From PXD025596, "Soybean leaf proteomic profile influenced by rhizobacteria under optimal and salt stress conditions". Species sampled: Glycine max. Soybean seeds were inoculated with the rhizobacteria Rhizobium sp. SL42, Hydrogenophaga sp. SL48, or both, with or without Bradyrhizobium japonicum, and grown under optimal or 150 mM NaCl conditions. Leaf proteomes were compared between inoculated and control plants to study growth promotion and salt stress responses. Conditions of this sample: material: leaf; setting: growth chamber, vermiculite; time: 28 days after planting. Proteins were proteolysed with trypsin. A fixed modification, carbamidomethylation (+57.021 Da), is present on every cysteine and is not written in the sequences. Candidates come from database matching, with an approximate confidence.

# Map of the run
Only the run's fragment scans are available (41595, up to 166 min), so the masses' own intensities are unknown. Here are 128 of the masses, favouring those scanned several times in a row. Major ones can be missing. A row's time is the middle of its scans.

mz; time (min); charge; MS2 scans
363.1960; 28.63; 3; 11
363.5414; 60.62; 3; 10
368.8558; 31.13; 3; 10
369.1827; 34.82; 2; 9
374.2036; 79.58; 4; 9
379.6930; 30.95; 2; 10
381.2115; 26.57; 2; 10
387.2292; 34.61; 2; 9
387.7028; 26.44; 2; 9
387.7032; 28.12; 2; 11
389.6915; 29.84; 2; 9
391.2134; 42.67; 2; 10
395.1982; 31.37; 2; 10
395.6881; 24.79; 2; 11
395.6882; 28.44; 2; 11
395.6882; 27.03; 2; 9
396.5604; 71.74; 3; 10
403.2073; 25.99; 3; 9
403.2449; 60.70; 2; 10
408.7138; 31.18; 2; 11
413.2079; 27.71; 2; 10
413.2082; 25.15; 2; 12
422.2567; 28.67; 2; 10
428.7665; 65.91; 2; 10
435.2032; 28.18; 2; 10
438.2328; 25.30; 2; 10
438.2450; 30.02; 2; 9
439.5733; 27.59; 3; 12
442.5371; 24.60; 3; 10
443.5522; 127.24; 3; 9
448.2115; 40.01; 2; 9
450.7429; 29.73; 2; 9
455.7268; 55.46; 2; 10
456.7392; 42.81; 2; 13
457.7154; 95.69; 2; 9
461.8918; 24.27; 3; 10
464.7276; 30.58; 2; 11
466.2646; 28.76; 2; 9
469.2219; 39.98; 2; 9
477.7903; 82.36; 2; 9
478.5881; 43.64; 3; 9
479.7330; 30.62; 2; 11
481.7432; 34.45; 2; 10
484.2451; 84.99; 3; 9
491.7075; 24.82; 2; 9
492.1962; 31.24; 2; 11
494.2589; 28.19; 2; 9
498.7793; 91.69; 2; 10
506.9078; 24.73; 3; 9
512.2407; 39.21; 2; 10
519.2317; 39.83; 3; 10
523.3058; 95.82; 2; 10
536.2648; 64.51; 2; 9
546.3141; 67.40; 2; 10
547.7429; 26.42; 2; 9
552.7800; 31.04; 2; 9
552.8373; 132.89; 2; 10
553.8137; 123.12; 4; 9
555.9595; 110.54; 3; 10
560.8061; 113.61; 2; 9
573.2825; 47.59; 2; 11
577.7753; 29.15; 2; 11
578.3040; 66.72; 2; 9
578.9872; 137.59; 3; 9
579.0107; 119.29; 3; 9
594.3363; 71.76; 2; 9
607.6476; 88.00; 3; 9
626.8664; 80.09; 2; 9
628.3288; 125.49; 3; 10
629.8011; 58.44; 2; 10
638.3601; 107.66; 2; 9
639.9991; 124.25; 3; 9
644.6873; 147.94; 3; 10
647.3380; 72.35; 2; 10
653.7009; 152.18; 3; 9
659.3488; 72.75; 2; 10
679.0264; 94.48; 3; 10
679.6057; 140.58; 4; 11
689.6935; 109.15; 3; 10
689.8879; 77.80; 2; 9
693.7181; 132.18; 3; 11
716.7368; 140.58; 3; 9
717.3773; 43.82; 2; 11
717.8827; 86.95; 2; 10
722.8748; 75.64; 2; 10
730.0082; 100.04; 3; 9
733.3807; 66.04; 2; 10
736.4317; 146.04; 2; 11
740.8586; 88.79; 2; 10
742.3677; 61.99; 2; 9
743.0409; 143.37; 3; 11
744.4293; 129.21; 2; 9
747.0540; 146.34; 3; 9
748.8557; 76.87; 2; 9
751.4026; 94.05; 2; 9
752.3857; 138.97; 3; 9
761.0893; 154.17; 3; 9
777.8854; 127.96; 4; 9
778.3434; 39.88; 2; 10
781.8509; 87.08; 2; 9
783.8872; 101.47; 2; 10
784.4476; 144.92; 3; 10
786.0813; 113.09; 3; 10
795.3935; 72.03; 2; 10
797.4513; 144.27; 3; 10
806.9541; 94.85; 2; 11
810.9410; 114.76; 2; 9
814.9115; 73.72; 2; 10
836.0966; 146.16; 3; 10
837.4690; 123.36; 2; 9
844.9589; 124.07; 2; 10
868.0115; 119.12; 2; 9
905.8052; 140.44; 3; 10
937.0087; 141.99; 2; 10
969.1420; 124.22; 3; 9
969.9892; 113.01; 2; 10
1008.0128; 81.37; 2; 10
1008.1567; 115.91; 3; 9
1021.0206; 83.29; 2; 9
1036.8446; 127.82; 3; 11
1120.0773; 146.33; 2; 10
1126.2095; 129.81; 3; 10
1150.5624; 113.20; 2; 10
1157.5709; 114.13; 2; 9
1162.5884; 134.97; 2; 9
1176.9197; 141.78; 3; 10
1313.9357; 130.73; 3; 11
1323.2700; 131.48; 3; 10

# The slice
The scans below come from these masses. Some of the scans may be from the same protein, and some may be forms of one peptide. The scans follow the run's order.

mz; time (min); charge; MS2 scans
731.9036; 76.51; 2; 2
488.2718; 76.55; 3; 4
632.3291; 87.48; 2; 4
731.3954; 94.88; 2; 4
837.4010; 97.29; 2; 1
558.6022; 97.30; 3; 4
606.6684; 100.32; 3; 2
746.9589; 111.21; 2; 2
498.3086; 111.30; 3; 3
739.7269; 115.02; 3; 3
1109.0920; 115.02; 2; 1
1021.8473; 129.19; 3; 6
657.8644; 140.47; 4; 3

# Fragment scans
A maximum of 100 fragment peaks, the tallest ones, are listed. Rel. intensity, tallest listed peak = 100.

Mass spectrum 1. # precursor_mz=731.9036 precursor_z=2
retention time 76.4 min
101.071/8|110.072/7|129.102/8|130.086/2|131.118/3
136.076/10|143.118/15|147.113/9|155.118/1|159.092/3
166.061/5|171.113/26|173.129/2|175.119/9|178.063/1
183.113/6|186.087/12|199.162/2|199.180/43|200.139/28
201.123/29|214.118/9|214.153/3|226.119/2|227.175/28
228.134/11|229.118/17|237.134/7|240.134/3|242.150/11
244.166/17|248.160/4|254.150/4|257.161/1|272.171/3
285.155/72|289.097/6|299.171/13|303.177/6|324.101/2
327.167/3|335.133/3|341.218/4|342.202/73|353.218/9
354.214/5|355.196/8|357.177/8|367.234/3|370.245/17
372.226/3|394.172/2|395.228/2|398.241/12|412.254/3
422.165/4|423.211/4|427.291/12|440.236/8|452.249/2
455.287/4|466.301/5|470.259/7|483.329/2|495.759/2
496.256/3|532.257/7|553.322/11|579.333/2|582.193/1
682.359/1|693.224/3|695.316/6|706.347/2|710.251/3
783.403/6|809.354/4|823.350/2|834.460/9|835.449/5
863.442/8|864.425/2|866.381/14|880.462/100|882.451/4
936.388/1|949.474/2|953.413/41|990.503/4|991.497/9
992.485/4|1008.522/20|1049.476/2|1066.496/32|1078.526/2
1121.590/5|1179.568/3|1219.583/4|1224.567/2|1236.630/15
Match: ILDIQPTEIHQR, 0.99
Peak annotations:
- 175.119: y1+
- 303.177: y2+
- 440.236: y3+
- 553.322: y4+
- 682.359: y5+
- 783.403: y6+
- 880.462: y7+
- 1008.522: y8+
- 1236.630: y10+
- 227.175: b2+
- 342.202: b3+
- 455.287: b4+
- 423.211: y3-NH3+
- 863.442: y7-NH3+
- 990.503: y8-H2O+
- 991.497: y8-NH3+
- 495.759: y8-H2O++
- 496.256: y8-NH3++
- 199.180: a2+
- 427.291: a4+
- 327.167: internal-QPT
- 357.177: internal-DIQ
- 470.259: internal-LDIQ
- 706.347: internal-PTEIHQ
- 101.071: Q immonium
- 110.072: H immonium
Probably mixed in: VANILSGNYCQPK [z=2] - y1+ 147.113, b2+ 171.113, y2+ 244.166, b3+ 285.155, y3+ 372.226, b4+ 398.241, y4+ 532.257, y5+ 695.316, y7+ 866.381, y8+ 953.413, y9+ 1066.496

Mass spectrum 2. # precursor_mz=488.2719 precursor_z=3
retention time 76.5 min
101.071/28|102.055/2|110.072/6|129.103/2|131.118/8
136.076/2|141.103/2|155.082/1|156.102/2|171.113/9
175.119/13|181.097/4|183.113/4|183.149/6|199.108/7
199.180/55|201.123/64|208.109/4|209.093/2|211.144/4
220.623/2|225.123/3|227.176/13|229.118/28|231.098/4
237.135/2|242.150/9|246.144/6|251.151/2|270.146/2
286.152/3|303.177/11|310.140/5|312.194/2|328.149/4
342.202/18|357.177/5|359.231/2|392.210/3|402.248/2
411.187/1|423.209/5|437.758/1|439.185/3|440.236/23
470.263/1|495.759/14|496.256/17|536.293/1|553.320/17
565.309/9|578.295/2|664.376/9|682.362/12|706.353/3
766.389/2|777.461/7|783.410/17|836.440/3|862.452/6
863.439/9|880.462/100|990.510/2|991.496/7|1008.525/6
The same neutral mass as scan 1, in a different charge state and at about the same time. Shared peaks include that scan's y1+, y2+, y3+, y4+, y5+, y6+, y7+ and y8+.
Match: ILDIQPTEIHQR, 0.99
Peak annotations:
- 175.119: y1+
- 303.177: y2+
- 440.236: y3+
- 220.623: y3++
- 553.320: y4+
- 682.362: y5+
- 783.410: y6+
- 392.210: y6++
- 880.462: y7+
- 1008.525: y8+
- 227.176: b2+
- 342.202: b3+
- 286.152: y2-NH3+
- 423.209: y3-NH3+
- 536.293: y4-NH3+
- 766.389: y6-NH3+
- 862.452: y7-H2O+
- 863.439: y7-NH3+
- 990.510: y8-H2O+
- 991.496: y8-NH3+
- 495.759: y8-H2O++
- 496.256: y8-NH3++
- 199.180: a2+
- 201.123: internal-LD-CO
- 229.118: internal-LD
- 231.098: internal-TE
- 242.150: internal-IQ
- 251.151: internal-IH
- 310.140: internal-PTE-H2O
- 328.149: internal-PTE
- 357.177: internal-DIQ
- 470.263: internal-LDIQ
- 578.295: internal-PTEIH
- 706.353: internal-PTEIHQ
- 101.071: Q immonium
- 102.055: E immonium
- 110.072: H immonium
Probably mixed in: TPLVYLNR [z=2] - b2+ 199.108, b3+ 312.194, y3+ 402.248, y4+ 565.309, y5+ 664.376, y6+ 777.461

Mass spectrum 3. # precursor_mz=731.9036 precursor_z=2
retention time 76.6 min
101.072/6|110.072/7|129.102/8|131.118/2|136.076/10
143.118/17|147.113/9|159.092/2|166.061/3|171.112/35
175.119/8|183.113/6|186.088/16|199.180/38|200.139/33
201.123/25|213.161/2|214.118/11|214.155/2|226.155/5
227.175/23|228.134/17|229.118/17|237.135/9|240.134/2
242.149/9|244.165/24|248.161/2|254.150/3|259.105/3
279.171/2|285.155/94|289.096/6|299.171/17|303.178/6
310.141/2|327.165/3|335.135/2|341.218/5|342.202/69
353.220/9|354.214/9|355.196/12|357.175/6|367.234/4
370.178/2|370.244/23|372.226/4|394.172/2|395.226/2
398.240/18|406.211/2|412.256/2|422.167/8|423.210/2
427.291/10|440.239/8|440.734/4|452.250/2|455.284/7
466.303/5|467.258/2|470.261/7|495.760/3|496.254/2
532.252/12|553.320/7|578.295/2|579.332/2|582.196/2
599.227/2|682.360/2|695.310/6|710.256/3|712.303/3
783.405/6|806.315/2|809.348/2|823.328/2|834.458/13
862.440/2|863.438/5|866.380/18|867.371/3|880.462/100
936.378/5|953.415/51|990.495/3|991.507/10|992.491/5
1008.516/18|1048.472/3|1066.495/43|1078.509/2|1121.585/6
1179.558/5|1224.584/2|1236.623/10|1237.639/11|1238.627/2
The same precursor as scan 1 and at about the same time. Shared peaks include scan 1's y2+, y3+, y4+, y5+, y6+, y7+, y8+ and y10+.
Match: ILDIQPTEIHQR, 0.99
Peak annotations:
- 175.119: y1+
- 303.178: y2+
- 440.239: y3+
- 553.320: y4+
- 682.360: y5+
- 783.405: y6+
- 880.462: y7+
- 440.734: y7++
- 1008.516: y8+
- 1121.585: y9+
- 1236.623: y10+
- 227.175: b2+
- 342.202: b3+
- 455.284: b4+
- 423.210: y3-NH3+
- 862.440: y7-H2O+
- 863.438: y7-NH3+
- 990.495: y8-H2O+
- 991.507: y8-NH3+
- 495.760: y8-H2O++
- 496.254: y8-NH3++
- 199.180: a2+
- 427.291: a4+
- 327.165: internal-QPT
- 357.175: internal-DIQ
- 470.261: internal-LDIQ
- 578.295: internal-PTEIH
- 101.072: Q immonium
- 110.072: H immonium
Probably mixed in: VANILSGNYCQPK [z=2] - y1+ 147.113, b2+ 171.112, y2+ 244.165, b3+ 285.155, y3+ 372.226, b4+ 398.240, y4+ 532.252, y7+ 866.380, y8+ 953.415, y9+ 1066.495

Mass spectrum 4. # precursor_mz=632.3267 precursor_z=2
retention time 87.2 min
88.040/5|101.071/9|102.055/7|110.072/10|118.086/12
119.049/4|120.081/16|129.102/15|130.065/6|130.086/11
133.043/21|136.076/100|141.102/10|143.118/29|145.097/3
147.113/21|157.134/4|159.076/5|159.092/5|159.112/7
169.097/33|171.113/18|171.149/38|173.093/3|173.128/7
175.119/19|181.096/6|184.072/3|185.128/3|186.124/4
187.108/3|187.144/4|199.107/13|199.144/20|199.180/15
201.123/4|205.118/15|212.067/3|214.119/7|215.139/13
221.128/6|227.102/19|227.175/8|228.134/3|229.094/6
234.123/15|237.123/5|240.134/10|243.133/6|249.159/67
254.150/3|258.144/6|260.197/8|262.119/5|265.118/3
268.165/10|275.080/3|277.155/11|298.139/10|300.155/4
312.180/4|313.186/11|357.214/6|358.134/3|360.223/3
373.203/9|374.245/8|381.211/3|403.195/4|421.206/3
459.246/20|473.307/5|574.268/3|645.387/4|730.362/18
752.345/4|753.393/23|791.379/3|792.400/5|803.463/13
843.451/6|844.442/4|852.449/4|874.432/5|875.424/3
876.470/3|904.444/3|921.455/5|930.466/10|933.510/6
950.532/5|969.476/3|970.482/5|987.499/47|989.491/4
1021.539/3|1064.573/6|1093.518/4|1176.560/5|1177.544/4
Match: YIGSLVGDFHR, 0.99
Peak annotations:
- 175.119: y1+
- 312.180: y2+
- 459.246: y3+
- 574.268: y4+
- 730.362: y6+
- 843.451: y7+
- 930.466: y8+
- 987.499: y9+
- 277.155: b2+
- 421.206: b4+
- 969.476: y9-H2O+
- 970.482: y9-NH3+
- 403.195: b4-H2O+
- 249.159: a2+
- 240.134: internal-IGS-H2O
- 258.144: internal-IGS
- 357.214: internal-GSLV
- 88.040: D immonium
- 110.072: H immonium
- 120.081: F immonium
- 136.076: Y immonium
Probably mixed in: VVNFGTTAVNLK [z=2] - y1+ 147.113, b2+ 199.144, y2+ 260.197, b3+ 313.186, y4+ 473.307, y8+ 803.463, y9+ 950.532, y10+ 1064.573

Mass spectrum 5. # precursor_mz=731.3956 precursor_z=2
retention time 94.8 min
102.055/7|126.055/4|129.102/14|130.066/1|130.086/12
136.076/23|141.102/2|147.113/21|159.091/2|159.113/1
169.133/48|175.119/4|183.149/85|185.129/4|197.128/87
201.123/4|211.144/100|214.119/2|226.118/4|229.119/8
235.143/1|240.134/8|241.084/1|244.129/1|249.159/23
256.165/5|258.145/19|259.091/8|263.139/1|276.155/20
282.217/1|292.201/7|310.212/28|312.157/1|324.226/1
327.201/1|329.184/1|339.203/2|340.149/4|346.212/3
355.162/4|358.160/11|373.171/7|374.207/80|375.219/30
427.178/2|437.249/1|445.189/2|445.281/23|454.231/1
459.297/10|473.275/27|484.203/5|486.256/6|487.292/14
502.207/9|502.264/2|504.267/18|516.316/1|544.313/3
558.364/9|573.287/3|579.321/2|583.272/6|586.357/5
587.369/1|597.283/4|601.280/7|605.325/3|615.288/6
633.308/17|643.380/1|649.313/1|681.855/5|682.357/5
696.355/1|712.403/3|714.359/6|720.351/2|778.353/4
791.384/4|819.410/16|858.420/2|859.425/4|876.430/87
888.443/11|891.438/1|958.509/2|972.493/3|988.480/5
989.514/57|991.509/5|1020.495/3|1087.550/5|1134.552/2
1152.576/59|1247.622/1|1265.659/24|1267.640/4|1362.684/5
Match: VPLYIGSVEEVEK, 0.99
Peak annotations:
- 147.113: y1+
- 276.155: y2+
- 375.219: y3+
- 504.267: y4+
- 633.308: y5+
- 819.410: y7+
- 876.430: y8+
- 989.514: y9+
- 1152.576: y10+
- 1265.659: y11+
- 681.855: y12++
- 197.128: b2+
- 310.212: b3+
- 473.275: b4+
- 586.357: b5+
- 643.380: b6+
- 129.102: y1-H2O+
- 130.086: y1-NH3+
- 258.145: y2-H2O+
- 486.256: y4-H2O+
- 714.359: y6-H2O+
- 858.420: y8-H2O+
- 972.493: y9-NH3+
- 292.201: b3-H2O+
- 712.403: b7-H2O+
- 169.133: a2+
- 282.217: a3+
- 445.281: a4+
- 558.364: a5+
- 183.149: internal-PL-CO
- 201.123: internal-VE-CO
- 211.144: internal-PL
- 226.118: internal-GSV-H2O
- 229.119: internal-VE
- 241.084: internal-EE-H2O
- 244.129: internal-GSV
- 259.091: internal-EE
- 340.149: internal-VEE-H2O
- 358.160: internal-VEE
- 373.171: internal-GSVE
- 374.207: internal-PLY
- 445.189: internal-SVEE
- 487.292: internal-PLYI
- 544.313: internal-PLYIG
- 102.055: E immonium
- 136.076: Y immonium
- 682.357: y12++ M+1

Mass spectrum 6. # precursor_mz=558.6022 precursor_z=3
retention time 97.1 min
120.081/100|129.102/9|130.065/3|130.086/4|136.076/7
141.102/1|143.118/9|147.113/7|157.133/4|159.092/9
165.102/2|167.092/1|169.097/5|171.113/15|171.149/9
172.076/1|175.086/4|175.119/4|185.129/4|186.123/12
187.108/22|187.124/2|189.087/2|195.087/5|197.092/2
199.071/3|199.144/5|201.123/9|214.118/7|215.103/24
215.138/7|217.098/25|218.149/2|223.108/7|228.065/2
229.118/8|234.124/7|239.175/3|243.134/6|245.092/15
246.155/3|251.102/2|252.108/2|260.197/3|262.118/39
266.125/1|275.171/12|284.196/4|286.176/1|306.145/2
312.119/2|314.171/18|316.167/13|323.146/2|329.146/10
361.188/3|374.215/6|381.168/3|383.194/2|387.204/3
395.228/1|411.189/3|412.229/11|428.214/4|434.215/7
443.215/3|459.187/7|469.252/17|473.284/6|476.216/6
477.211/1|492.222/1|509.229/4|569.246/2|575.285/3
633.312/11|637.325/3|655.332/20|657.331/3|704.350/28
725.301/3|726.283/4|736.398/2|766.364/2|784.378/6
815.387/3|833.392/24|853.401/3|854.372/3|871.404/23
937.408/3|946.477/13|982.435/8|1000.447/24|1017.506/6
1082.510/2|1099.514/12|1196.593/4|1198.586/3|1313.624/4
Match: FNVDVVESEWGHGAK, 0.99
Peak annotations:
- 147.113: y1+
- 218.149: y2+
- 275.171: y3+
- 412.229: y4+
- 469.252: y5+
- 655.332: y6+
- 784.378: y7+
- 871.404: y8+
- 1000.447: y9+
- 1099.514: y10+
- 1198.586: y11+
- 1313.624: y12+
- 262.118: b2+
- 361.188: b3+
- 476.216: b4+
- 575.285: b5+
- 129.102: y1-H2O+
- 130.086: y1-NH3+
- 201.123: y2-NH3+
- 766.364: y7-H2O+
- 853.401: y8-H2O+
- 854.372: y8-NH3+
- 982.435: y9-H2O+
- 245.092: b2-NH3+
- 459.187: b4-NH3+
- 657.331: b6-NH3+
- 234.124: a2+
- 167.092: internal-GH-CO
- 171.149: internal-VV-CO
- 186.123: internal-NV-CO
- 187.108: internal-VD-CO
- 195.087: internal-GH
- 199.144: internal-VV
- 214.118: internal-NV
- 215.103: internal-VD
- 229.118: internal-VE
- 252.108: internal-GHG
- 266.125: internal-HGA
- 314.171: internal-VDV
- 323.146: internal-GHGA
- 329.146: internal-NVD
- 381.168: internal-WGH
- 428.214: internal-NVDV
- 443.215: internal-DVVE
- 120.081: F immonium
- 159.092: W immonium
- 187.124: internal-NV-CO M+1
Probably mixed in: VALEACVQAR [z=2] - b2+ 171.113, y1+ 175.119, y2+ 246.155, b3+ 284.196, y3+ 374.215, y4+ 473.284, y5+ 633.312, y6+ 704.350, y7+ 833.392, y8+ 946.477

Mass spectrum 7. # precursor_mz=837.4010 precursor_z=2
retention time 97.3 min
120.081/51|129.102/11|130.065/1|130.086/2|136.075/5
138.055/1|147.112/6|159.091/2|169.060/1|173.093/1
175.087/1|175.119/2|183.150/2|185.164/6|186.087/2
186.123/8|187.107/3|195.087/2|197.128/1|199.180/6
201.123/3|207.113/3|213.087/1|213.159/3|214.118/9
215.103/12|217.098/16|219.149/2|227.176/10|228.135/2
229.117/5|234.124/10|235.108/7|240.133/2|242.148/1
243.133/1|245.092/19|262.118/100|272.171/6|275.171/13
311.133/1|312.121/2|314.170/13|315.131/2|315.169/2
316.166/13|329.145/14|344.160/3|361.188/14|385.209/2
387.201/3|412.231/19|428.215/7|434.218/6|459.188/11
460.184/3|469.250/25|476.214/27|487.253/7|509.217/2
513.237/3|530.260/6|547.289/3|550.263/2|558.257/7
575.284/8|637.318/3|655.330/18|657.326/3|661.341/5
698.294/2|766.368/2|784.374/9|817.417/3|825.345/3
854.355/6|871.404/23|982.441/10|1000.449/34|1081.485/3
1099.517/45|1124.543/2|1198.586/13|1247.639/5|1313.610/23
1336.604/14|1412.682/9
The same neutral mass as scan 6, at another charge and at about the same time. Recurring here: scan 6's y5+, y6+, y7+, y8+, y9+, y10+, y11+ and y12+.
Match: FNVDVVESEWGHGAK, 0.99
Peak annotations:
- 147.112: y1+
- 275.171: y3+
- 412.231: y4+
- 469.250: y5+
- 655.330: y6+
- 784.374: y7+
- 871.404: y8+
- 1000.449: y9+
- 1099.517: y10+
- 550.263: y10++
- 1198.586: y11+
- 1313.610: y12+
- 1412.682: y13+
- 262.118: b2+
- 361.188: b3+
- 476.214: b4+
- 575.284: b5+
- 129.102: y1-H2O+
- 130.086: y1-NH3+
- 201.123: y2-NH3+
- 766.368: y7-H2O+
- 982.441: y9-H2O+
- 245.092: b2-NH3+
- 344.160: b3-NH3+
- 459.188: b4-NH3+
- 558.257: b5-NH3+
- 657.326: b6-NH3+
- 234.124: a2+
- 547.289: a5+
- 186.123: internal-NV-CO
- 187.107: internal-VD-CO
- 195.087: internal-GH
- 214.118: internal-NV
- 215.103: internal-VD
- 229.117: internal-VE
- 314.170: internal-VDV
- 329.145: internal-NVD
- 428.215: internal-NVDV
- 460.184: internal-SEWG
- 120.081: F immonium
- 159.091: W immonium

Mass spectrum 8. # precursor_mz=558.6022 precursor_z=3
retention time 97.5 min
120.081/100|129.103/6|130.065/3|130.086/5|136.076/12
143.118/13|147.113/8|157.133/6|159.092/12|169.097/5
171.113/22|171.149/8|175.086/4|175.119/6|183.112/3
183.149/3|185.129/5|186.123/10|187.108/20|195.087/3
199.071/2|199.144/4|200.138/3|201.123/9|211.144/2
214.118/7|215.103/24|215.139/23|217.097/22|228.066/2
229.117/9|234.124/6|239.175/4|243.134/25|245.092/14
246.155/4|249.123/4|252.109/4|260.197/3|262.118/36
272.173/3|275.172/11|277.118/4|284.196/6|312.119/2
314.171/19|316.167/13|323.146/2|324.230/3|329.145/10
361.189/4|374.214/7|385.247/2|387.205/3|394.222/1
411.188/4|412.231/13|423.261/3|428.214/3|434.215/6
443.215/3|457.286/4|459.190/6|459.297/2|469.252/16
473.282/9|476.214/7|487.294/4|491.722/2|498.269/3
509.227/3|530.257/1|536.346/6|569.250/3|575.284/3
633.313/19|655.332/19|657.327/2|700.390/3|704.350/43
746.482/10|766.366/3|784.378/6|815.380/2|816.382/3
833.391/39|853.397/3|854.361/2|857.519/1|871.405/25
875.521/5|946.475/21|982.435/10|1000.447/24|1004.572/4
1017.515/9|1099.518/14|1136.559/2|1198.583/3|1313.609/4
The same precursor as scan 6 and at about the same time. Shared peaks include scan 6's y5+, y6+, y7+, y8+, y9+, y10+, y11+ and y12+.
Match: FNVDVVESEWGHGAK, 0.99
Peak annotations:
- 147.113: y1+
- 275.172: y3+
- 412.231: y4+
- 469.252: y5+
- 655.332: y6+
- 784.378: y7+
- 871.405: y8+
- 1000.447: y9+
- 1099.518: y10+
- 1198.583: y11+
- 1313.609: y12+
- 262.118: b2+
- 361.189: b3+
- 476.214: b4+
- 575.284: b5+
- 129.103: y1-H2O+
- 130.086: y1-NH3+
- 200.138: y2-H2O+
- 201.123: y2-NH3+
- 394.222: y4-H2O+
- 766.366: y7-H2O+
- 853.397: y8-H2O+
- 982.435: y9-H2O+
- 491.722: y9-H2O++
- 245.092: b2-NH3+
- 459.190: b4-NH3+
- 657.327: b6-NH3+
- 234.124: a2+
- 252.109: internal-GHG
- 314.171: internal-VDV
- 323.146: internal-GHGA
- 329.145: internal-NVD
- 428.214: internal-NVDV
- 443.215: internal-DVVE
- 120.081: F immonium
- 159.092: W immonium
Probably mixed in: VALEACVQAR [z=2] - b2+ 171.113, y1+ 175.119, y2+ 246.155, b3+ 284.196, y3+ 374.214, y4+ 473.282, y5+ 633.313, y6+ 704.350, y7+ 833.391, y8+ 946.475, y9+ 1017.515

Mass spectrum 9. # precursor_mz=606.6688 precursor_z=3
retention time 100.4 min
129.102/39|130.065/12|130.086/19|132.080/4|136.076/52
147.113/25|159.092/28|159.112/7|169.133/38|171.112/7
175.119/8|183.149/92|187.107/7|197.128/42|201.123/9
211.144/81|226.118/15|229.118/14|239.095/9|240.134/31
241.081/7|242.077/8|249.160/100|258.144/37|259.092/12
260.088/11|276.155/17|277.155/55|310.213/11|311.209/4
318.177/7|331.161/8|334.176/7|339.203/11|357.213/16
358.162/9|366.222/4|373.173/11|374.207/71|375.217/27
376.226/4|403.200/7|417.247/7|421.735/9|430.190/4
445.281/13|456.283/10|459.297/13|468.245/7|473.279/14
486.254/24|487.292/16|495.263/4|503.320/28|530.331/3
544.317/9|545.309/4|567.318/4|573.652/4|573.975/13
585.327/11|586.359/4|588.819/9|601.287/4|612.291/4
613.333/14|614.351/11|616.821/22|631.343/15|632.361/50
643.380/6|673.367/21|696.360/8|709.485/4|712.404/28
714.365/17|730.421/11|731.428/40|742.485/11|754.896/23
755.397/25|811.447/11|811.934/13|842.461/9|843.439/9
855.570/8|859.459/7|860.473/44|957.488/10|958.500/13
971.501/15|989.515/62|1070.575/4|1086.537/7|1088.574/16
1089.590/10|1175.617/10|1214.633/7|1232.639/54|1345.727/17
Against scan 5, the neutral mass is about 356.21 Da heavier. Recurring here: that scan's b2+, b3+, b4+, b5+, b6+, y1+ and y2+. Shifted by that mass: scan 5's y3+ to 731.428 (y6+ here), y4+ to 860.473 (y7+ here), y5+ to 989.515 (y8+ here), y7+ to 1175.617 (y10+ here), y8+ to 1232.639 (y11+ here).
Match: VPLYIGSVEEVEKVEK, 0.99
Peak annotations:
- 147.113: y1+
- 276.155: y2+
- 503.320: y4+
- 632.361: y5+
- 731.428: y6+
- 366.222: y6++
- 860.473: y7+
- 989.515: y8+
- 495.263: y8++
- 1088.574: y9+
- 1175.617: y10+
- 1232.639: y11+
- 616.821: y11++
- 1345.727: y12+
- 673.367: y12++
- 754.896: y13++
- 811.447: y14++
- 197.128: b2+
- 310.213: b3+
- 473.279: b4+
- 586.359: b5+
- 643.380: b6+
- 730.421: b7+
- 129.102: y1-H2O+
- 130.086: y1-NH3+
- 258.144: y2-H2O+
- 357.213: y3-H2O+
- 614.351: y5-H2O+
- 842.461: y7-H2O+
- 843.439: y7-NH3+
- 421.735: y7-H2O++
- 971.501: y8-H2O+
- 486.254: y8-H2O++
- 1070.575: y9-H2O+
- 1214.633: y11-H2O+
- 712.404: b7-H2O+
- 169.133: a2+
- 445.281: a4+
- 159.112: internal-SV-CO
- 171.112: internal-IG
- 183.149: internal-PL-CO
- 187.107: internal-SV
- 201.123: internal-VE-CO
- 211.144: internal-PL
- 229.118: internal-VE
- 241.081: internal-EE-H2O
- 249.160: internal-LY-CO
- 259.092: internal-EE
- 277.155: internal-LY
- 334.176: internal-YIG
- 358.162: internal-VEE
- 373.173: internal-GSVE
- 374.207: internal-PLY
- 456.283: internal-VEKV
- 487.292: internal-PLYI
- 544.317: internal-PLYIG
- 631.343: internal-PLYIGS
- 136.076: Y immonium
- 755.397: y13++ M+1

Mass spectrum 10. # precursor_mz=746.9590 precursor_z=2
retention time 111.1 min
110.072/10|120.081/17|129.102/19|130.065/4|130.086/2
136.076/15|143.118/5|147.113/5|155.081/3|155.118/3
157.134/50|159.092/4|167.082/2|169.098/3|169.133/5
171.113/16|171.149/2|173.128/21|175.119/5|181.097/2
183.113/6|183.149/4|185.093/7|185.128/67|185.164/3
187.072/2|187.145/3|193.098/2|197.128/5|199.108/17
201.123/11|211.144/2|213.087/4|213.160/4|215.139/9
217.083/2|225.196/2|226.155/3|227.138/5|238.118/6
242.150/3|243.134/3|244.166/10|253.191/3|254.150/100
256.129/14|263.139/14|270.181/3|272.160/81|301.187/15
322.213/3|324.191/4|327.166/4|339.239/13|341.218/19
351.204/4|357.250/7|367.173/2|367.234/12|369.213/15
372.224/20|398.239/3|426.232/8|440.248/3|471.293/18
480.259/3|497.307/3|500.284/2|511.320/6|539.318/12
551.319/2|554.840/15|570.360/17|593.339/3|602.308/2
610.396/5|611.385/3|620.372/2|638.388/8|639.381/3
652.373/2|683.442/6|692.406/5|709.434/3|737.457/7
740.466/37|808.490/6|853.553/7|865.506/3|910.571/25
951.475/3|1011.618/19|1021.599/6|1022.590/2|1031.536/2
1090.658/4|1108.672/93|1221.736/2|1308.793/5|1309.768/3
Match: ALSLPTGIGIVVAGPK, 0.99
Peak annotations:
- 147.113: y1+
- 244.166: y2+
- 301.187: y3+
- 372.224: y4+
- 471.293: y5+
- 570.360: y6+
- 683.442: y7+
- 740.466: y8+
- 853.553: y9+
- 910.571: y10+
- 1011.618: y11+
- 1108.672: y12+
- 554.840: y12++
- 611.385: y13++
- 1308.793: y14+
- 185.128: b2+
- 272.160: b3+
- 129.102: y1-H2O+
- 130.086: y1-NH3+
- 226.155: y2-H2O+
- 227.138: y2-NH3+
- 497.307: y11-H2O++
- 1090.658: y12-H2O+
- 254.150: b3-H2O+
- 367.234: b4-H2O+
- 157.134: a2+
- 143.118: internal-GI-CO
- 155.081: internal-GP
- 171.113: internal-GI
- 173.128: internal-LS-CO
- 181.097: internal-PT-H2O
- 183.113: internal-LS-H2O
- 183.149: internal-LP-CO
- 185.164: internal-IV-CO
- 199.108: internal-PT
- 201.123: internal-LS
- 211.144: internal-LP
- 213.160: internal-IV
- 238.118: internal-PTG-H2O
- 256.129: internal-PTG
- 270.181: internal-GIV
- 341.218: internal-GIGI
- 369.213: internal-LPTG
- 426.232: internal-PTGIG
- 539.318: internal-PTGIGI

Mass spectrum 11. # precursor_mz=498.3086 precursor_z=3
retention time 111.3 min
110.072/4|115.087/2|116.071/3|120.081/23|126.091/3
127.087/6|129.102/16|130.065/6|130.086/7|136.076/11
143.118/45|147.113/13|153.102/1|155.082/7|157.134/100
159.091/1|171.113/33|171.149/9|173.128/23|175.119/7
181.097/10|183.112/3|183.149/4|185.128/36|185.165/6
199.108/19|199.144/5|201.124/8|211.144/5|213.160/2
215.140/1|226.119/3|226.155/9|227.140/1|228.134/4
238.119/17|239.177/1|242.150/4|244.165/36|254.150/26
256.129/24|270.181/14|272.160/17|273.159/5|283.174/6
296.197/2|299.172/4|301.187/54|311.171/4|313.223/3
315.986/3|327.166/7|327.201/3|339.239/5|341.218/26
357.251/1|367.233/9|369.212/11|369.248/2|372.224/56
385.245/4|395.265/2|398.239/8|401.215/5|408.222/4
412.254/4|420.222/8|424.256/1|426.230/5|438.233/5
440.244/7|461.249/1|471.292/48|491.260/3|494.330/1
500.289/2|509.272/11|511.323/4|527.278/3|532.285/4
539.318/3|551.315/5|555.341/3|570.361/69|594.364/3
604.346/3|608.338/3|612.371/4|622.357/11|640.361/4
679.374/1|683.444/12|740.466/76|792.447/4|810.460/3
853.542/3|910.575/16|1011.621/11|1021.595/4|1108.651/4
Same neutral mass as scan 10, at another charge and at about the same time. The peaks in common include that scan's y4+, y5+, y6+, y7+, y8+, y9+, y10+ and y11+.
Match: ALSLPTGIGIVVAGPK, 0.99
Peak annotations:
- 147.113: y1+
- 244.165: y2+
- 301.187: y3+
- 372.224: y4+
- 471.292: y5+
- 570.361: y6+
- 683.444: y7+
- 740.466: y8+
- 853.542: y9+
- 910.575: y10+
- 1011.621: y11+
- 185.128: b2+
- 272.160: b3+
- 385.245: b4+
- 640.361: b7+
- 129.102: y1-H2O+
- 130.086: y1-NH3+
- 226.155: y2-H2O+
- 227.140: y2-NH3+
- 283.174: y3-H2O+
- 254.150: b3-H2O+
- 367.233: b4-H2O+
- 622.357: b7-H2O+
- 157.134: a2+
- 357.251: a4+
- 612.371: a7+
- 127.087: internal-GP-CO
- 143.118: internal-GI-CO
- 155.082: internal-GP
- 171.113: internal-GI
- 171.149: internal-VV-CO
- 173.128: internal-LS-CO
- 181.097: internal-PT-H2O
- 183.112: internal-LS-H2O
- 183.149: internal-LP-CO
- 185.165: internal-IV-CO
- 199.108: internal-PT
- 199.144: internal-VV
- 201.124: internal-LS
- 211.144: internal-LP
- 213.160: internal-IV
- 226.119: internal-AGP
- 228.134: internal-GIG
- 238.119: internal-PTG-H2O
- 256.129: internal-PTG
- 270.181: internal-GIV
- 327.201: internal-VVAG
- 341.218: internal-GIGI
- 369.212: internal-LPTG
- 369.248: internal-GIVV
- 539.318: internal-PTGIGI

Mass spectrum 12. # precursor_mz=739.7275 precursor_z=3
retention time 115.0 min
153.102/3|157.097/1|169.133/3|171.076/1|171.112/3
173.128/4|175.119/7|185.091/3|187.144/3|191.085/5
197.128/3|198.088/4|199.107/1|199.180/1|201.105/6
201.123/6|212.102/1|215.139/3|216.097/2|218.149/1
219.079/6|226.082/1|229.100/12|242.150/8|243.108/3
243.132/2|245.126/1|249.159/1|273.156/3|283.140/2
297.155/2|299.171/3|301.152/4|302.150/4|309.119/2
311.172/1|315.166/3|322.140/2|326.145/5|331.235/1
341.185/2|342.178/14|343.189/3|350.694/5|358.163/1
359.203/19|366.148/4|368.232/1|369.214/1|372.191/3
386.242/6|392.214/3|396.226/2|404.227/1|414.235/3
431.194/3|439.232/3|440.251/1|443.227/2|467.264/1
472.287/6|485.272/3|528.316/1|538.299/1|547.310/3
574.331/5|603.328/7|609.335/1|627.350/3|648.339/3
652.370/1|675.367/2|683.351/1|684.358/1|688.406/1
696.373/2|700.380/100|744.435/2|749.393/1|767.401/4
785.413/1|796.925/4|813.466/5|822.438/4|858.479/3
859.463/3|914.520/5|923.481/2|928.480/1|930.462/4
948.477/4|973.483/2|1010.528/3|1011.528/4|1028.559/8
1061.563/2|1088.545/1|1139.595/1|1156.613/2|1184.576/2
Match: LGSGVAAASAYLQNTIPMIPSR, 0.99
Peak annotations:
- 175.119: y1+
- 359.203: y3+
- 472.287: y4+
- 603.328: y5+
- 700.380: y6+
- 350.694: y6++
- 813.466: y7+
- 914.520: y8+
- 1028.559: y9+
- 1156.613: y10+
- 171.112: b2+
- 315.166: b4+
- 414.235: b5+
- 485.272: b6+
- 627.350: b8+
- 785.413: b10+
- 948.477: b11+
- 1061.563: b12+
- 245.126: y2-NH3+
- 342.178: y3-NH3+
- 683.351: y6-NH3+
- 1011.528: y9-NH3+
- 1139.595: y10-NH3+
- 822.438: y15-H2O++
- 153.102: b2-H2O+
- 297.155: b4-H2O+
- 396.226: b5-H2O+
- 467.264: b6-H2O+
- 538.299: b7-H2O+
- 609.335: b8-H2O+
- 696.373: b9-H2O+
- 767.401: b10-H2O+
- 930.462: b11-H2O+
- 386.242: a5+
- 157.097: internal-GV
- 185.091: internal-PS
- 187.144: internal-TI-CO
- 197.128: internal-TI-H2O
- 198.088: internal-NT-H2O
- 201.105: internal-PM-CO
- 215.139: internal-TI
- 216.097: internal-NT
- 229.100: internal-PM
- 242.150: internal-LQ
- 243.108: internal-QN
- 299.171: internal-GVAA
- 301.152: internal-GSGV
- 322.140: internal-SAY
Probably mixed in: LKDFLATIESSSTFQSEIAK [z=3] - y2+ 218.149, y3+ 331.235, y5+ 547.310, y6+ 675.367, b6+ 688.406, y8+ 923.481, y11+ 1184.576

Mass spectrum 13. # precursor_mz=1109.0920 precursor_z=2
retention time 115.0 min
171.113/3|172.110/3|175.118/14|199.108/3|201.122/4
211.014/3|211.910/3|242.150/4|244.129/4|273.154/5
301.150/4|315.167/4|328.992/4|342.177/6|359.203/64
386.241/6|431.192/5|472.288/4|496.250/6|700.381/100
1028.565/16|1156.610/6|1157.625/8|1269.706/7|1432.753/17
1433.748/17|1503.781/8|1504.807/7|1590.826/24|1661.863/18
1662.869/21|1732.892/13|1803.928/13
Same neutral mass as scan 12, at another charge and at about the same time. Shared peaks include scan 12's b2+, b4+, y1+, y3+, y4+, y6+, y9+ and y10+.
Match: LGSGVAAASAYLQNTIPMIPSR, 0.99
Peak annotations:
- 175.118: y1+
- 359.203: y3+
- 472.288: y4+
- 700.381: y6+
- 1028.565: y9+
- 1156.610: y10+
- 1269.706: y11+
- 1432.753: y12+
- 1503.781: y13+
- 1590.826: y14+
- 1661.863: y15+
- 1732.892: y16+
- 1803.928: y17+
- 171.113: b2+
- 315.167: b4+
- 342.177: y3-NH3+
- 242.150: internal-LQ
- 244.129: internal-SGV
- 301.150: internal-GSGV
- 1433.748: y12+ M+1
- 1662.869: y15+ M+1

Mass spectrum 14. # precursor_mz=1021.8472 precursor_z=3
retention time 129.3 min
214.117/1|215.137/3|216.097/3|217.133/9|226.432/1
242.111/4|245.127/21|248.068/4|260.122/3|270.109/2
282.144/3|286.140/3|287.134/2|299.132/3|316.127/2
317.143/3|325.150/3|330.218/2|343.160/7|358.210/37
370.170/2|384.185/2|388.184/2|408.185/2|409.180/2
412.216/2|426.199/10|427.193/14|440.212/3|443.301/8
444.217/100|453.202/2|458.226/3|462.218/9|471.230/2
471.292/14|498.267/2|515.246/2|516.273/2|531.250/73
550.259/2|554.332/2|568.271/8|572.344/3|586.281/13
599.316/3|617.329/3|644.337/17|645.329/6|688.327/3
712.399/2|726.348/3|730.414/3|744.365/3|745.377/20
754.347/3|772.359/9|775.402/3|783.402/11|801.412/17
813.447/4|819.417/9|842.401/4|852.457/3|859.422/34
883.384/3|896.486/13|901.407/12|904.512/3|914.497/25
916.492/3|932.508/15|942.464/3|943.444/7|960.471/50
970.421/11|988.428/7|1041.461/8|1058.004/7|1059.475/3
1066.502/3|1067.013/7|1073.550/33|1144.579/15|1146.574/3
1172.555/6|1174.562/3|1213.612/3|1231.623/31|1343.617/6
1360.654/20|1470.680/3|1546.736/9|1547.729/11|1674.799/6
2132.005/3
Match: TTTGTPFLIPTTGTGAWESALTNTLSPGDR, 0.99
Peak annotations:
- 444.217: y4+
- 531.250: y5+
- 644.337: y6+
- 745.377: y7+
- 859.422: y8+
- 960.471: y9+
- 1073.550: y10+
- 1144.579: y11+
- 1231.623: y12+
- 1360.654: y13+
- 1546.736: y14+
- 1674.799: y16+
- 2132.005: y21+
- 1066.502: y21++
- 462.218: b5+
- 819.417: b8+
- 932.508: b9+
- 426.199: y4-H2O+
- 427.193: y4-NH3+
- 842.401: y8-NH3+
- 942.464: y9-H2O+
- 943.444: y9-NH3+
- 1213.612: y12-H2O+
- 1343.617: y13-NH3+
- 1058.004: y21-NH3++
- 286.140: b3-H2O+
- 343.160: b4-H2O+
- 688.327: b7-H2O+
- 801.412: b8-H2O+
- 914.497: b9-H2O+
- 904.512: a9+
- 215.137: internal-LT
- 216.097: internal-TN
- 217.133: internal-PF-CO
- 242.111: internal-SPG
- 245.127: internal-PF
- 260.122: internal-TTG
- 270.109: internal-PGD
- 287.134: internal-GTGA
- 299.132: internal-TNT-H2O
- 316.127: internal-WE
- 317.143: internal-TNT
- 358.210: internal-PFL
- 471.292: internal-PFLI
- 515.246: internal-PTTGTG
- 1547.729: y14+ M+1

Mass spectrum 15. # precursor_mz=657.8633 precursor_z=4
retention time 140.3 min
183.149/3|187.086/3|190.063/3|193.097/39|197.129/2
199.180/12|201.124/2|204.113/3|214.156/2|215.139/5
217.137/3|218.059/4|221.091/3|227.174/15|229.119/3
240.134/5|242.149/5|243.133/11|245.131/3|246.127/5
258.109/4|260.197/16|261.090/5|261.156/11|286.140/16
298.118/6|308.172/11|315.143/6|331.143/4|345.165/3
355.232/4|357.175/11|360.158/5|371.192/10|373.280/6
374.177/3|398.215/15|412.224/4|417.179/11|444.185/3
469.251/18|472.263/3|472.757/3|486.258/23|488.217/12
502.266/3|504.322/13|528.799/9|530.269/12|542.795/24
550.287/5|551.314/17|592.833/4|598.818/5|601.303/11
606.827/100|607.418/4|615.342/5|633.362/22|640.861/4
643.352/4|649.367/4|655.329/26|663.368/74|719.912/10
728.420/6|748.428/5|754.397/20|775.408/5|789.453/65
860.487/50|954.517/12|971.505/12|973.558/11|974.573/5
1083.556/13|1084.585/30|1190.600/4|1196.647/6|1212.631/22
Match: IGHLGHLNELQLLGCLAGVEMILK, 0.99
Peak annotations:
- 260.197: y2+
- 373.280: y3+
- 504.322: y4+
- 633.362: y5+
- 789.453: y7+
- 860.487: y8+
- 308.172: b3+
- 615.342: b6+
- 728.420: b7+
- 971.505: b9+
- 486.258: b9++
- 1084.585: b10+
- 542.795: b10++
- 1212.631: b11+
- 606.827: b11++
- 663.368: b12++
- 719.912: b13++
- 748.428: b14++
- 643.352: y12-H2O++
- 190.063: internal-GC-CO
- 199.180: internal-LL-CO
- 201.124: internal-VE-CO
- 214.156: internal-LQ-CO
- 215.139: internal-EL-CO
- 217.137: internal-MI-CO
- 218.059: internal-GC
- 227.174: internal-LL
- 229.119: internal-VE
- 242.149: internal-LQ
- 243.133: internal-EL
- 245.131: internal-MI
- 261.090: internal-EM
- 286.140: internal-GVE
- 331.143: internal-LGC
- 355.232: internal-LQL
- 357.175: internal-LNE
- 360.158: internal-VEM
- 371.192: internal-ELQ
- 374.177: internal-EMI
- 417.179: internal-GVEM
Probably mixed in: GYWQELIESIVWAHNK [z=3] - b2+ 221.091, y2+ 261.156, y3+ 398.215, y4+ 469.251, y5+ 655.329, y6+ 754.397, y8+ 954.517, y9+ 1083.556, y10+ 1196.647

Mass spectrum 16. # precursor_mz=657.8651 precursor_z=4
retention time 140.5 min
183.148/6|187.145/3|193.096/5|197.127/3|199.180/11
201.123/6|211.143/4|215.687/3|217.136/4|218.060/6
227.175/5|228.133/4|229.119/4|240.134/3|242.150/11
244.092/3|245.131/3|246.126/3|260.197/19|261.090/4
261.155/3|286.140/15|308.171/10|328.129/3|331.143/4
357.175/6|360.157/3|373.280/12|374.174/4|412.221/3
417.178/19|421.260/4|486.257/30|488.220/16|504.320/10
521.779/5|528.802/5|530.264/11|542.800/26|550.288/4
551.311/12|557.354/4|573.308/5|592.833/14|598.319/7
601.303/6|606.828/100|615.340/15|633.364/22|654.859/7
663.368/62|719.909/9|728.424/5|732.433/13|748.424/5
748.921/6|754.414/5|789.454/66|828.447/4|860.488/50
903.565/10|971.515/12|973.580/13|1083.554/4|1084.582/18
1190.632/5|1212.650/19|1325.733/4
The same precursor as scan 15 and at about the same time. Recurring here: scan 15's b13++, b14++, y2+, y3+, y4+, y5+, y7+ and y8+.
Match: IGHLGHLNELQLLGCLAGVEMILK, 0.99
Peak annotations:
- 260.197: y2+
- 373.280: y3+
- 187.145: y3++
- 504.320: y4+
- 633.364: y5+
- 732.433: y6+
- 789.454: y7+
- 860.488: y8+
- 973.580: y9+
- 1190.632: y11+
- 308.171: b3+
- 421.260: b4+
- 615.340: b6+
- 728.424: b7+
- 971.515: b9+
- 486.257: b9++
- 1084.582: b10+
- 542.800: b10++
- 1212.650: b11+
- 606.828: b11++
- 1325.733: b12+
- 663.368: b12++
- 719.909: b13++
- 748.424: b14++
- 828.447: b15++
- 598.319: b11-NH3++
- 654.859: b12-NH3++
- 199.180: internal-LL-CO
- 201.123: internal-VE-CO
- 217.136: internal-MI-CO
- 218.060: internal-GC
- 227.175: internal-LL
- 228.133: internal-LN
- 229.119: internal-VE
- 242.150: internal-LQ
- 244.092: internal-NE
- 245.131: internal-MI
- 261.090: internal-EM
- 286.140: internal-GVE
- 331.143: internal-LGC
- 357.175: internal-LNE
- 360.157: internal-VEM
- 374.174: internal-EMI
- 417.178: internal-GVEM
- 748.921: b14++ M+1

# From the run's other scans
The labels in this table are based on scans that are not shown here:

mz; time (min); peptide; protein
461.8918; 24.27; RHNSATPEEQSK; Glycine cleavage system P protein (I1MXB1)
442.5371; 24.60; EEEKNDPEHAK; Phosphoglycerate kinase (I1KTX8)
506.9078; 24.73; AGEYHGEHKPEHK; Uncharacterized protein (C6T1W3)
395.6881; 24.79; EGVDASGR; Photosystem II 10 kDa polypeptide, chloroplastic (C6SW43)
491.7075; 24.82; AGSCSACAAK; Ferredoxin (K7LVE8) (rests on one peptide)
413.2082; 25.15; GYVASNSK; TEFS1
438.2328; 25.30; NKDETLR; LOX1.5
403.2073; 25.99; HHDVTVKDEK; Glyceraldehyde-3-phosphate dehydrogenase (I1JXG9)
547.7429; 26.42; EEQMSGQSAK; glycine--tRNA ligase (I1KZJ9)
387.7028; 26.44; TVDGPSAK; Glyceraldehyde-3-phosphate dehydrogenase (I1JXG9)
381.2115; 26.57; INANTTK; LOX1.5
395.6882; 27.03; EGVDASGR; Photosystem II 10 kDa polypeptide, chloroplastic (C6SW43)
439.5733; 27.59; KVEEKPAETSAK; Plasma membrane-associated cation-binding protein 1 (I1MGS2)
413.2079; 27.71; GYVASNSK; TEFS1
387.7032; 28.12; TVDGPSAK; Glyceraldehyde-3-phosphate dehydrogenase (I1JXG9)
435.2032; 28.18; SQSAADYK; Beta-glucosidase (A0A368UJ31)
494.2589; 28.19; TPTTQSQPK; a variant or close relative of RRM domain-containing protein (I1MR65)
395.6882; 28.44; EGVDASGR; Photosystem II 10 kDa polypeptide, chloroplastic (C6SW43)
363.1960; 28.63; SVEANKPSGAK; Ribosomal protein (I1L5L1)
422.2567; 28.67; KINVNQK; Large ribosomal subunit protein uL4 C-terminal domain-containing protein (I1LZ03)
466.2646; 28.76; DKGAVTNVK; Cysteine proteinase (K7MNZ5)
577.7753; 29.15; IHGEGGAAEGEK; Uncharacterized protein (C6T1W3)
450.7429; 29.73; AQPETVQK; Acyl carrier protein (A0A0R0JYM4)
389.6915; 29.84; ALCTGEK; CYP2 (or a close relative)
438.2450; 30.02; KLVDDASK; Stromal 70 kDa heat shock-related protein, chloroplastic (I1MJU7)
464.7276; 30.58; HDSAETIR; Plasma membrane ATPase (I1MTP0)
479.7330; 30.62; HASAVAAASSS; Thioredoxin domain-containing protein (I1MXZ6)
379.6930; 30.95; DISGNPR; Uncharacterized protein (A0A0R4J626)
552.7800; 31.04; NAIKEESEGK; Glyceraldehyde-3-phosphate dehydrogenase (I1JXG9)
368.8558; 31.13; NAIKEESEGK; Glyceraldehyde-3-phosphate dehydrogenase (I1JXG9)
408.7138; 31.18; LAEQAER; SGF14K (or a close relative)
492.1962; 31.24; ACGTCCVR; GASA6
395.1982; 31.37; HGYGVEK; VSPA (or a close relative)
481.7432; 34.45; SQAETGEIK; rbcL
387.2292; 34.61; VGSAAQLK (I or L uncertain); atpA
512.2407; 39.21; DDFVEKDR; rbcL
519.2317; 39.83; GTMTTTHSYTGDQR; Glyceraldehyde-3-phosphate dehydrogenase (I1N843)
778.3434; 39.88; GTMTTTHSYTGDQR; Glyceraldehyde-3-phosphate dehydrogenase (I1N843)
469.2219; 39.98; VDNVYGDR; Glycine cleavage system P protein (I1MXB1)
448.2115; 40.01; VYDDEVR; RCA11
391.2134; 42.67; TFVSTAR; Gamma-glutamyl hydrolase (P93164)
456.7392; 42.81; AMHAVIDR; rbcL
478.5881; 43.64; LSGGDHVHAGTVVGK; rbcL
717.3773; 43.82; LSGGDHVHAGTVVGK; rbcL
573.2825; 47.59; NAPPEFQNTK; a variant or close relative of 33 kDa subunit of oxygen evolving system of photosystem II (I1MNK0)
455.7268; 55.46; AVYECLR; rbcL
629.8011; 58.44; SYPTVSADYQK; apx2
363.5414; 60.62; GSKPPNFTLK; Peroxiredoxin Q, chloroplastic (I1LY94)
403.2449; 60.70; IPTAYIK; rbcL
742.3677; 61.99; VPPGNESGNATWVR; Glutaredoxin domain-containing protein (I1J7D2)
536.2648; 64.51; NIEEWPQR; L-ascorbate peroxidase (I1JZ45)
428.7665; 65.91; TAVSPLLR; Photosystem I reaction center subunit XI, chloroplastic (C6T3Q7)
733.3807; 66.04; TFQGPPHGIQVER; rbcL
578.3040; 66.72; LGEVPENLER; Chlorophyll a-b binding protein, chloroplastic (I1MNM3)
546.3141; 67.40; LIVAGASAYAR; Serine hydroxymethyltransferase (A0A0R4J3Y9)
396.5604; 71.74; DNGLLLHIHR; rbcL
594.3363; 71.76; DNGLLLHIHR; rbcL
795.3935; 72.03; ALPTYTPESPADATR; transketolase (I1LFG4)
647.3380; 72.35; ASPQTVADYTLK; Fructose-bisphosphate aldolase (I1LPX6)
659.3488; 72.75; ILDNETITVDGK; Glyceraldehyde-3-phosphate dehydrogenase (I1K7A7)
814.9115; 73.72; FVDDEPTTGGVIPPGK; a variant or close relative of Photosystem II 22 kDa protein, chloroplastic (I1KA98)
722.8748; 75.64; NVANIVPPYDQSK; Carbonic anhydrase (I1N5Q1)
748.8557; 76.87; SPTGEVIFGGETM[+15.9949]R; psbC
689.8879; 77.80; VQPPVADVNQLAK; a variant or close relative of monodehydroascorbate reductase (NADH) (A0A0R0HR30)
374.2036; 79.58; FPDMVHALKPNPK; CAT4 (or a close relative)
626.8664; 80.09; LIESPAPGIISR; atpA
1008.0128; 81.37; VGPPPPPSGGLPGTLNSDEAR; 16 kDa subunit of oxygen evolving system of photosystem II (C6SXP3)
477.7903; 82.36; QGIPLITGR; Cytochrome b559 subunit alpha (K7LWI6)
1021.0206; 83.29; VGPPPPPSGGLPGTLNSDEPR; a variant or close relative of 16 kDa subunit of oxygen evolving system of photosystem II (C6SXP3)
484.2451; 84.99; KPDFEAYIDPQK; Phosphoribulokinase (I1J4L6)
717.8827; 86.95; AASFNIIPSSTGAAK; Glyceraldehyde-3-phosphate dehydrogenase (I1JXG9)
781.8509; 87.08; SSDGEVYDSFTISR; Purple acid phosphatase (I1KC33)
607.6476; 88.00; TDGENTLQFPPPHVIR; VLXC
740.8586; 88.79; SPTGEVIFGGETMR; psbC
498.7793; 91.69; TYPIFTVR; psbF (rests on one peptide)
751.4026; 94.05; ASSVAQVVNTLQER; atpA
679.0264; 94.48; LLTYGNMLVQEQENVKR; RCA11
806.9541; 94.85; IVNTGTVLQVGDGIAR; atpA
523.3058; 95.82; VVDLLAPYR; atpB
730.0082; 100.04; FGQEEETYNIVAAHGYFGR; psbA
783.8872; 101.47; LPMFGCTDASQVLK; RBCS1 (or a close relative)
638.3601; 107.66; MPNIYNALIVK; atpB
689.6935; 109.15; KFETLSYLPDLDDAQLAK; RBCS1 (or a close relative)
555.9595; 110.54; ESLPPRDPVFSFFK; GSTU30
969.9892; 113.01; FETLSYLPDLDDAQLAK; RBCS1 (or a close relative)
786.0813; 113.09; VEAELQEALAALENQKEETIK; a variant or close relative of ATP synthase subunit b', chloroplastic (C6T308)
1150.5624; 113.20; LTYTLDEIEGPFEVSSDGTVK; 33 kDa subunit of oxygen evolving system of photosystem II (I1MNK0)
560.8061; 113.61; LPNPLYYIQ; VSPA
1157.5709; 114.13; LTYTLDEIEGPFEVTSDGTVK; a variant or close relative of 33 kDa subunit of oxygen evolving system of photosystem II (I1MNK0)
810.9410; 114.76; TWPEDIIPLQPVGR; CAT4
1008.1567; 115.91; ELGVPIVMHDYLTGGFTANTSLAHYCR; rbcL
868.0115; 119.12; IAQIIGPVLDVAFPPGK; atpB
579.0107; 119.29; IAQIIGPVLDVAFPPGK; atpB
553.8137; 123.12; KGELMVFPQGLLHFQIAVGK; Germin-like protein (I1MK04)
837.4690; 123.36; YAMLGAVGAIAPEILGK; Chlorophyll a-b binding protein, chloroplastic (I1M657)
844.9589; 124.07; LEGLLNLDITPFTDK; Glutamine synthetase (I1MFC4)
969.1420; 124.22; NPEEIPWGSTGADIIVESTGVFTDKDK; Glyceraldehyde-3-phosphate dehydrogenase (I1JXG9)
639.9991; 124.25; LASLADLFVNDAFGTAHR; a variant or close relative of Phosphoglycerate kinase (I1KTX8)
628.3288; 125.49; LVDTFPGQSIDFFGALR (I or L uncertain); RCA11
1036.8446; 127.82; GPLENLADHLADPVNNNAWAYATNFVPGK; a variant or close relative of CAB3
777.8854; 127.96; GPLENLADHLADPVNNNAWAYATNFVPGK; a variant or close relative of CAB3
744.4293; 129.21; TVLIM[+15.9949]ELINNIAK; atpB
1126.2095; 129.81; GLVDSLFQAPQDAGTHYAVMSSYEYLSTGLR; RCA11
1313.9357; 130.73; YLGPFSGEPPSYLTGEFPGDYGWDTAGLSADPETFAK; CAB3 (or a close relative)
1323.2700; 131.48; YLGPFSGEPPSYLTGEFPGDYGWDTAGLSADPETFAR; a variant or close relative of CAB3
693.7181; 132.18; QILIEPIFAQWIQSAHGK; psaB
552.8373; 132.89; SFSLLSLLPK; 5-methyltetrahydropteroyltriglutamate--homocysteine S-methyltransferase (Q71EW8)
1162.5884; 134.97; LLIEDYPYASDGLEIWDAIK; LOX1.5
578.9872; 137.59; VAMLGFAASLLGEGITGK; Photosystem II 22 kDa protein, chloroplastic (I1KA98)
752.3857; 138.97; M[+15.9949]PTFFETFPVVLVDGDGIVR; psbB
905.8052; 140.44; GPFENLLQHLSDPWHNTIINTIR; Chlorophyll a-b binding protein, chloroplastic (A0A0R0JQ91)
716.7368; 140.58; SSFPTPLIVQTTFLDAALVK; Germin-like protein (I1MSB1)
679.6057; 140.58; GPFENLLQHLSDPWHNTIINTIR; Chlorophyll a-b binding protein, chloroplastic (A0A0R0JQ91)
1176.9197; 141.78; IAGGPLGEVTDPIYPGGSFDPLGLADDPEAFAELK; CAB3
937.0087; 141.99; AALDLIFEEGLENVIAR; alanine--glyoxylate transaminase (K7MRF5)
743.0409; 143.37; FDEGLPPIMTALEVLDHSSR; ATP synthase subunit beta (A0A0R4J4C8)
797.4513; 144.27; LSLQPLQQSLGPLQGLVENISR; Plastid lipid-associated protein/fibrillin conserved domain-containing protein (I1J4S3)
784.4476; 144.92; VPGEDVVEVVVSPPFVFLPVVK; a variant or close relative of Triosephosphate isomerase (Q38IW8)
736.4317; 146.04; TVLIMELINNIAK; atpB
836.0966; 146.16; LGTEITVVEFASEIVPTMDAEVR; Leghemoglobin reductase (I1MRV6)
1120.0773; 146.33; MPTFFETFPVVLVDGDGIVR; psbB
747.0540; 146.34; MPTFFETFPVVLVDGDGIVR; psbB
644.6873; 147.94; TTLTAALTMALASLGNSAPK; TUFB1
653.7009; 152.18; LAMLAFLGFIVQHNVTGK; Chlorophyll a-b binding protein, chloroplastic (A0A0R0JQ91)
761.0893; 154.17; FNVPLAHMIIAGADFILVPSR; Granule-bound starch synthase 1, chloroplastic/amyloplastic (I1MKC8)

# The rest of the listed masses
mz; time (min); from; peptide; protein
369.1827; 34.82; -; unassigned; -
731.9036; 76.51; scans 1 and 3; ILDIQPTEIHQR; fructose-bisphosphatase (I1N2R6)
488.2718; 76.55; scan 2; ILDIQPTEIHQR; fructose-bisphosphatase (I1N2R6)
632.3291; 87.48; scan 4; YIGSLVGDFHR; fructose-bisphosphatase (I1N2R6)
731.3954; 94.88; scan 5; VPLYIGSVEEVEK; fructose-bisphosphatase (I1N2R6)
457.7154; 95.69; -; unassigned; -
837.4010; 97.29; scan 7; FNVDVVESEWGHGAK; a variant or close relative of alanine--glyoxylate transaminase (K7MRF5)
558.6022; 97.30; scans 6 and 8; FNVDVVESEWGHGAK; a variant or close relative of alanine--glyoxylate transaminase (K7MRF5)
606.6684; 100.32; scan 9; VPLYIGSVEEVEKVEK; fructose-bisphosphatase (I1N2R6)
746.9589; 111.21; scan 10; ALSLPTGIGIVVAGPK; a variant or close relative of alanine--glyoxylate transaminase (K7MRF5)
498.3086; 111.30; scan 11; ALSLPTGIGIVVAGPK; a variant or close relative of alanine--glyoxylate transaminase (K7MRF5)
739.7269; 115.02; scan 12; LGSGVAAASAYLQNTIPMIPSR; a variant or close relative of alanine--glyoxylate transaminase (K7MRF5)
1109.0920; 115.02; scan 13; LGSGVAAASAYLQNTIPMIPSR; a variant or close relative of alanine--glyoxylate transaminase (K7MRF5)
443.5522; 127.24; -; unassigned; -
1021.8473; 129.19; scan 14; TTTGTPFLIPTTGTGAWESALTNTLSPGDR; a variant or close relative of alanine--glyoxylate transaminase (K7MRF5)
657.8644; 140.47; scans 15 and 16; IGHLGHLNELQLLGCLAGVEMILK; a variant or close relative of alanine--glyoxylate transaminase (K7MRF5)

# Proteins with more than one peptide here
- Scans 1, 2, 3, 4, 5 and 9: 4 peptides of fructose-bisphosphatase (LOC100799873, I1N2R6). These scans cover residues 322-332 and 380-407 of its 410 residues.
- Scans 6, 7, 8, 10, 11, 12, 13, 14, 15 and 16: 5 peptides of alanine--glyoxylate transaminase (LOC100786630, K7MRF5) or of its close relatives.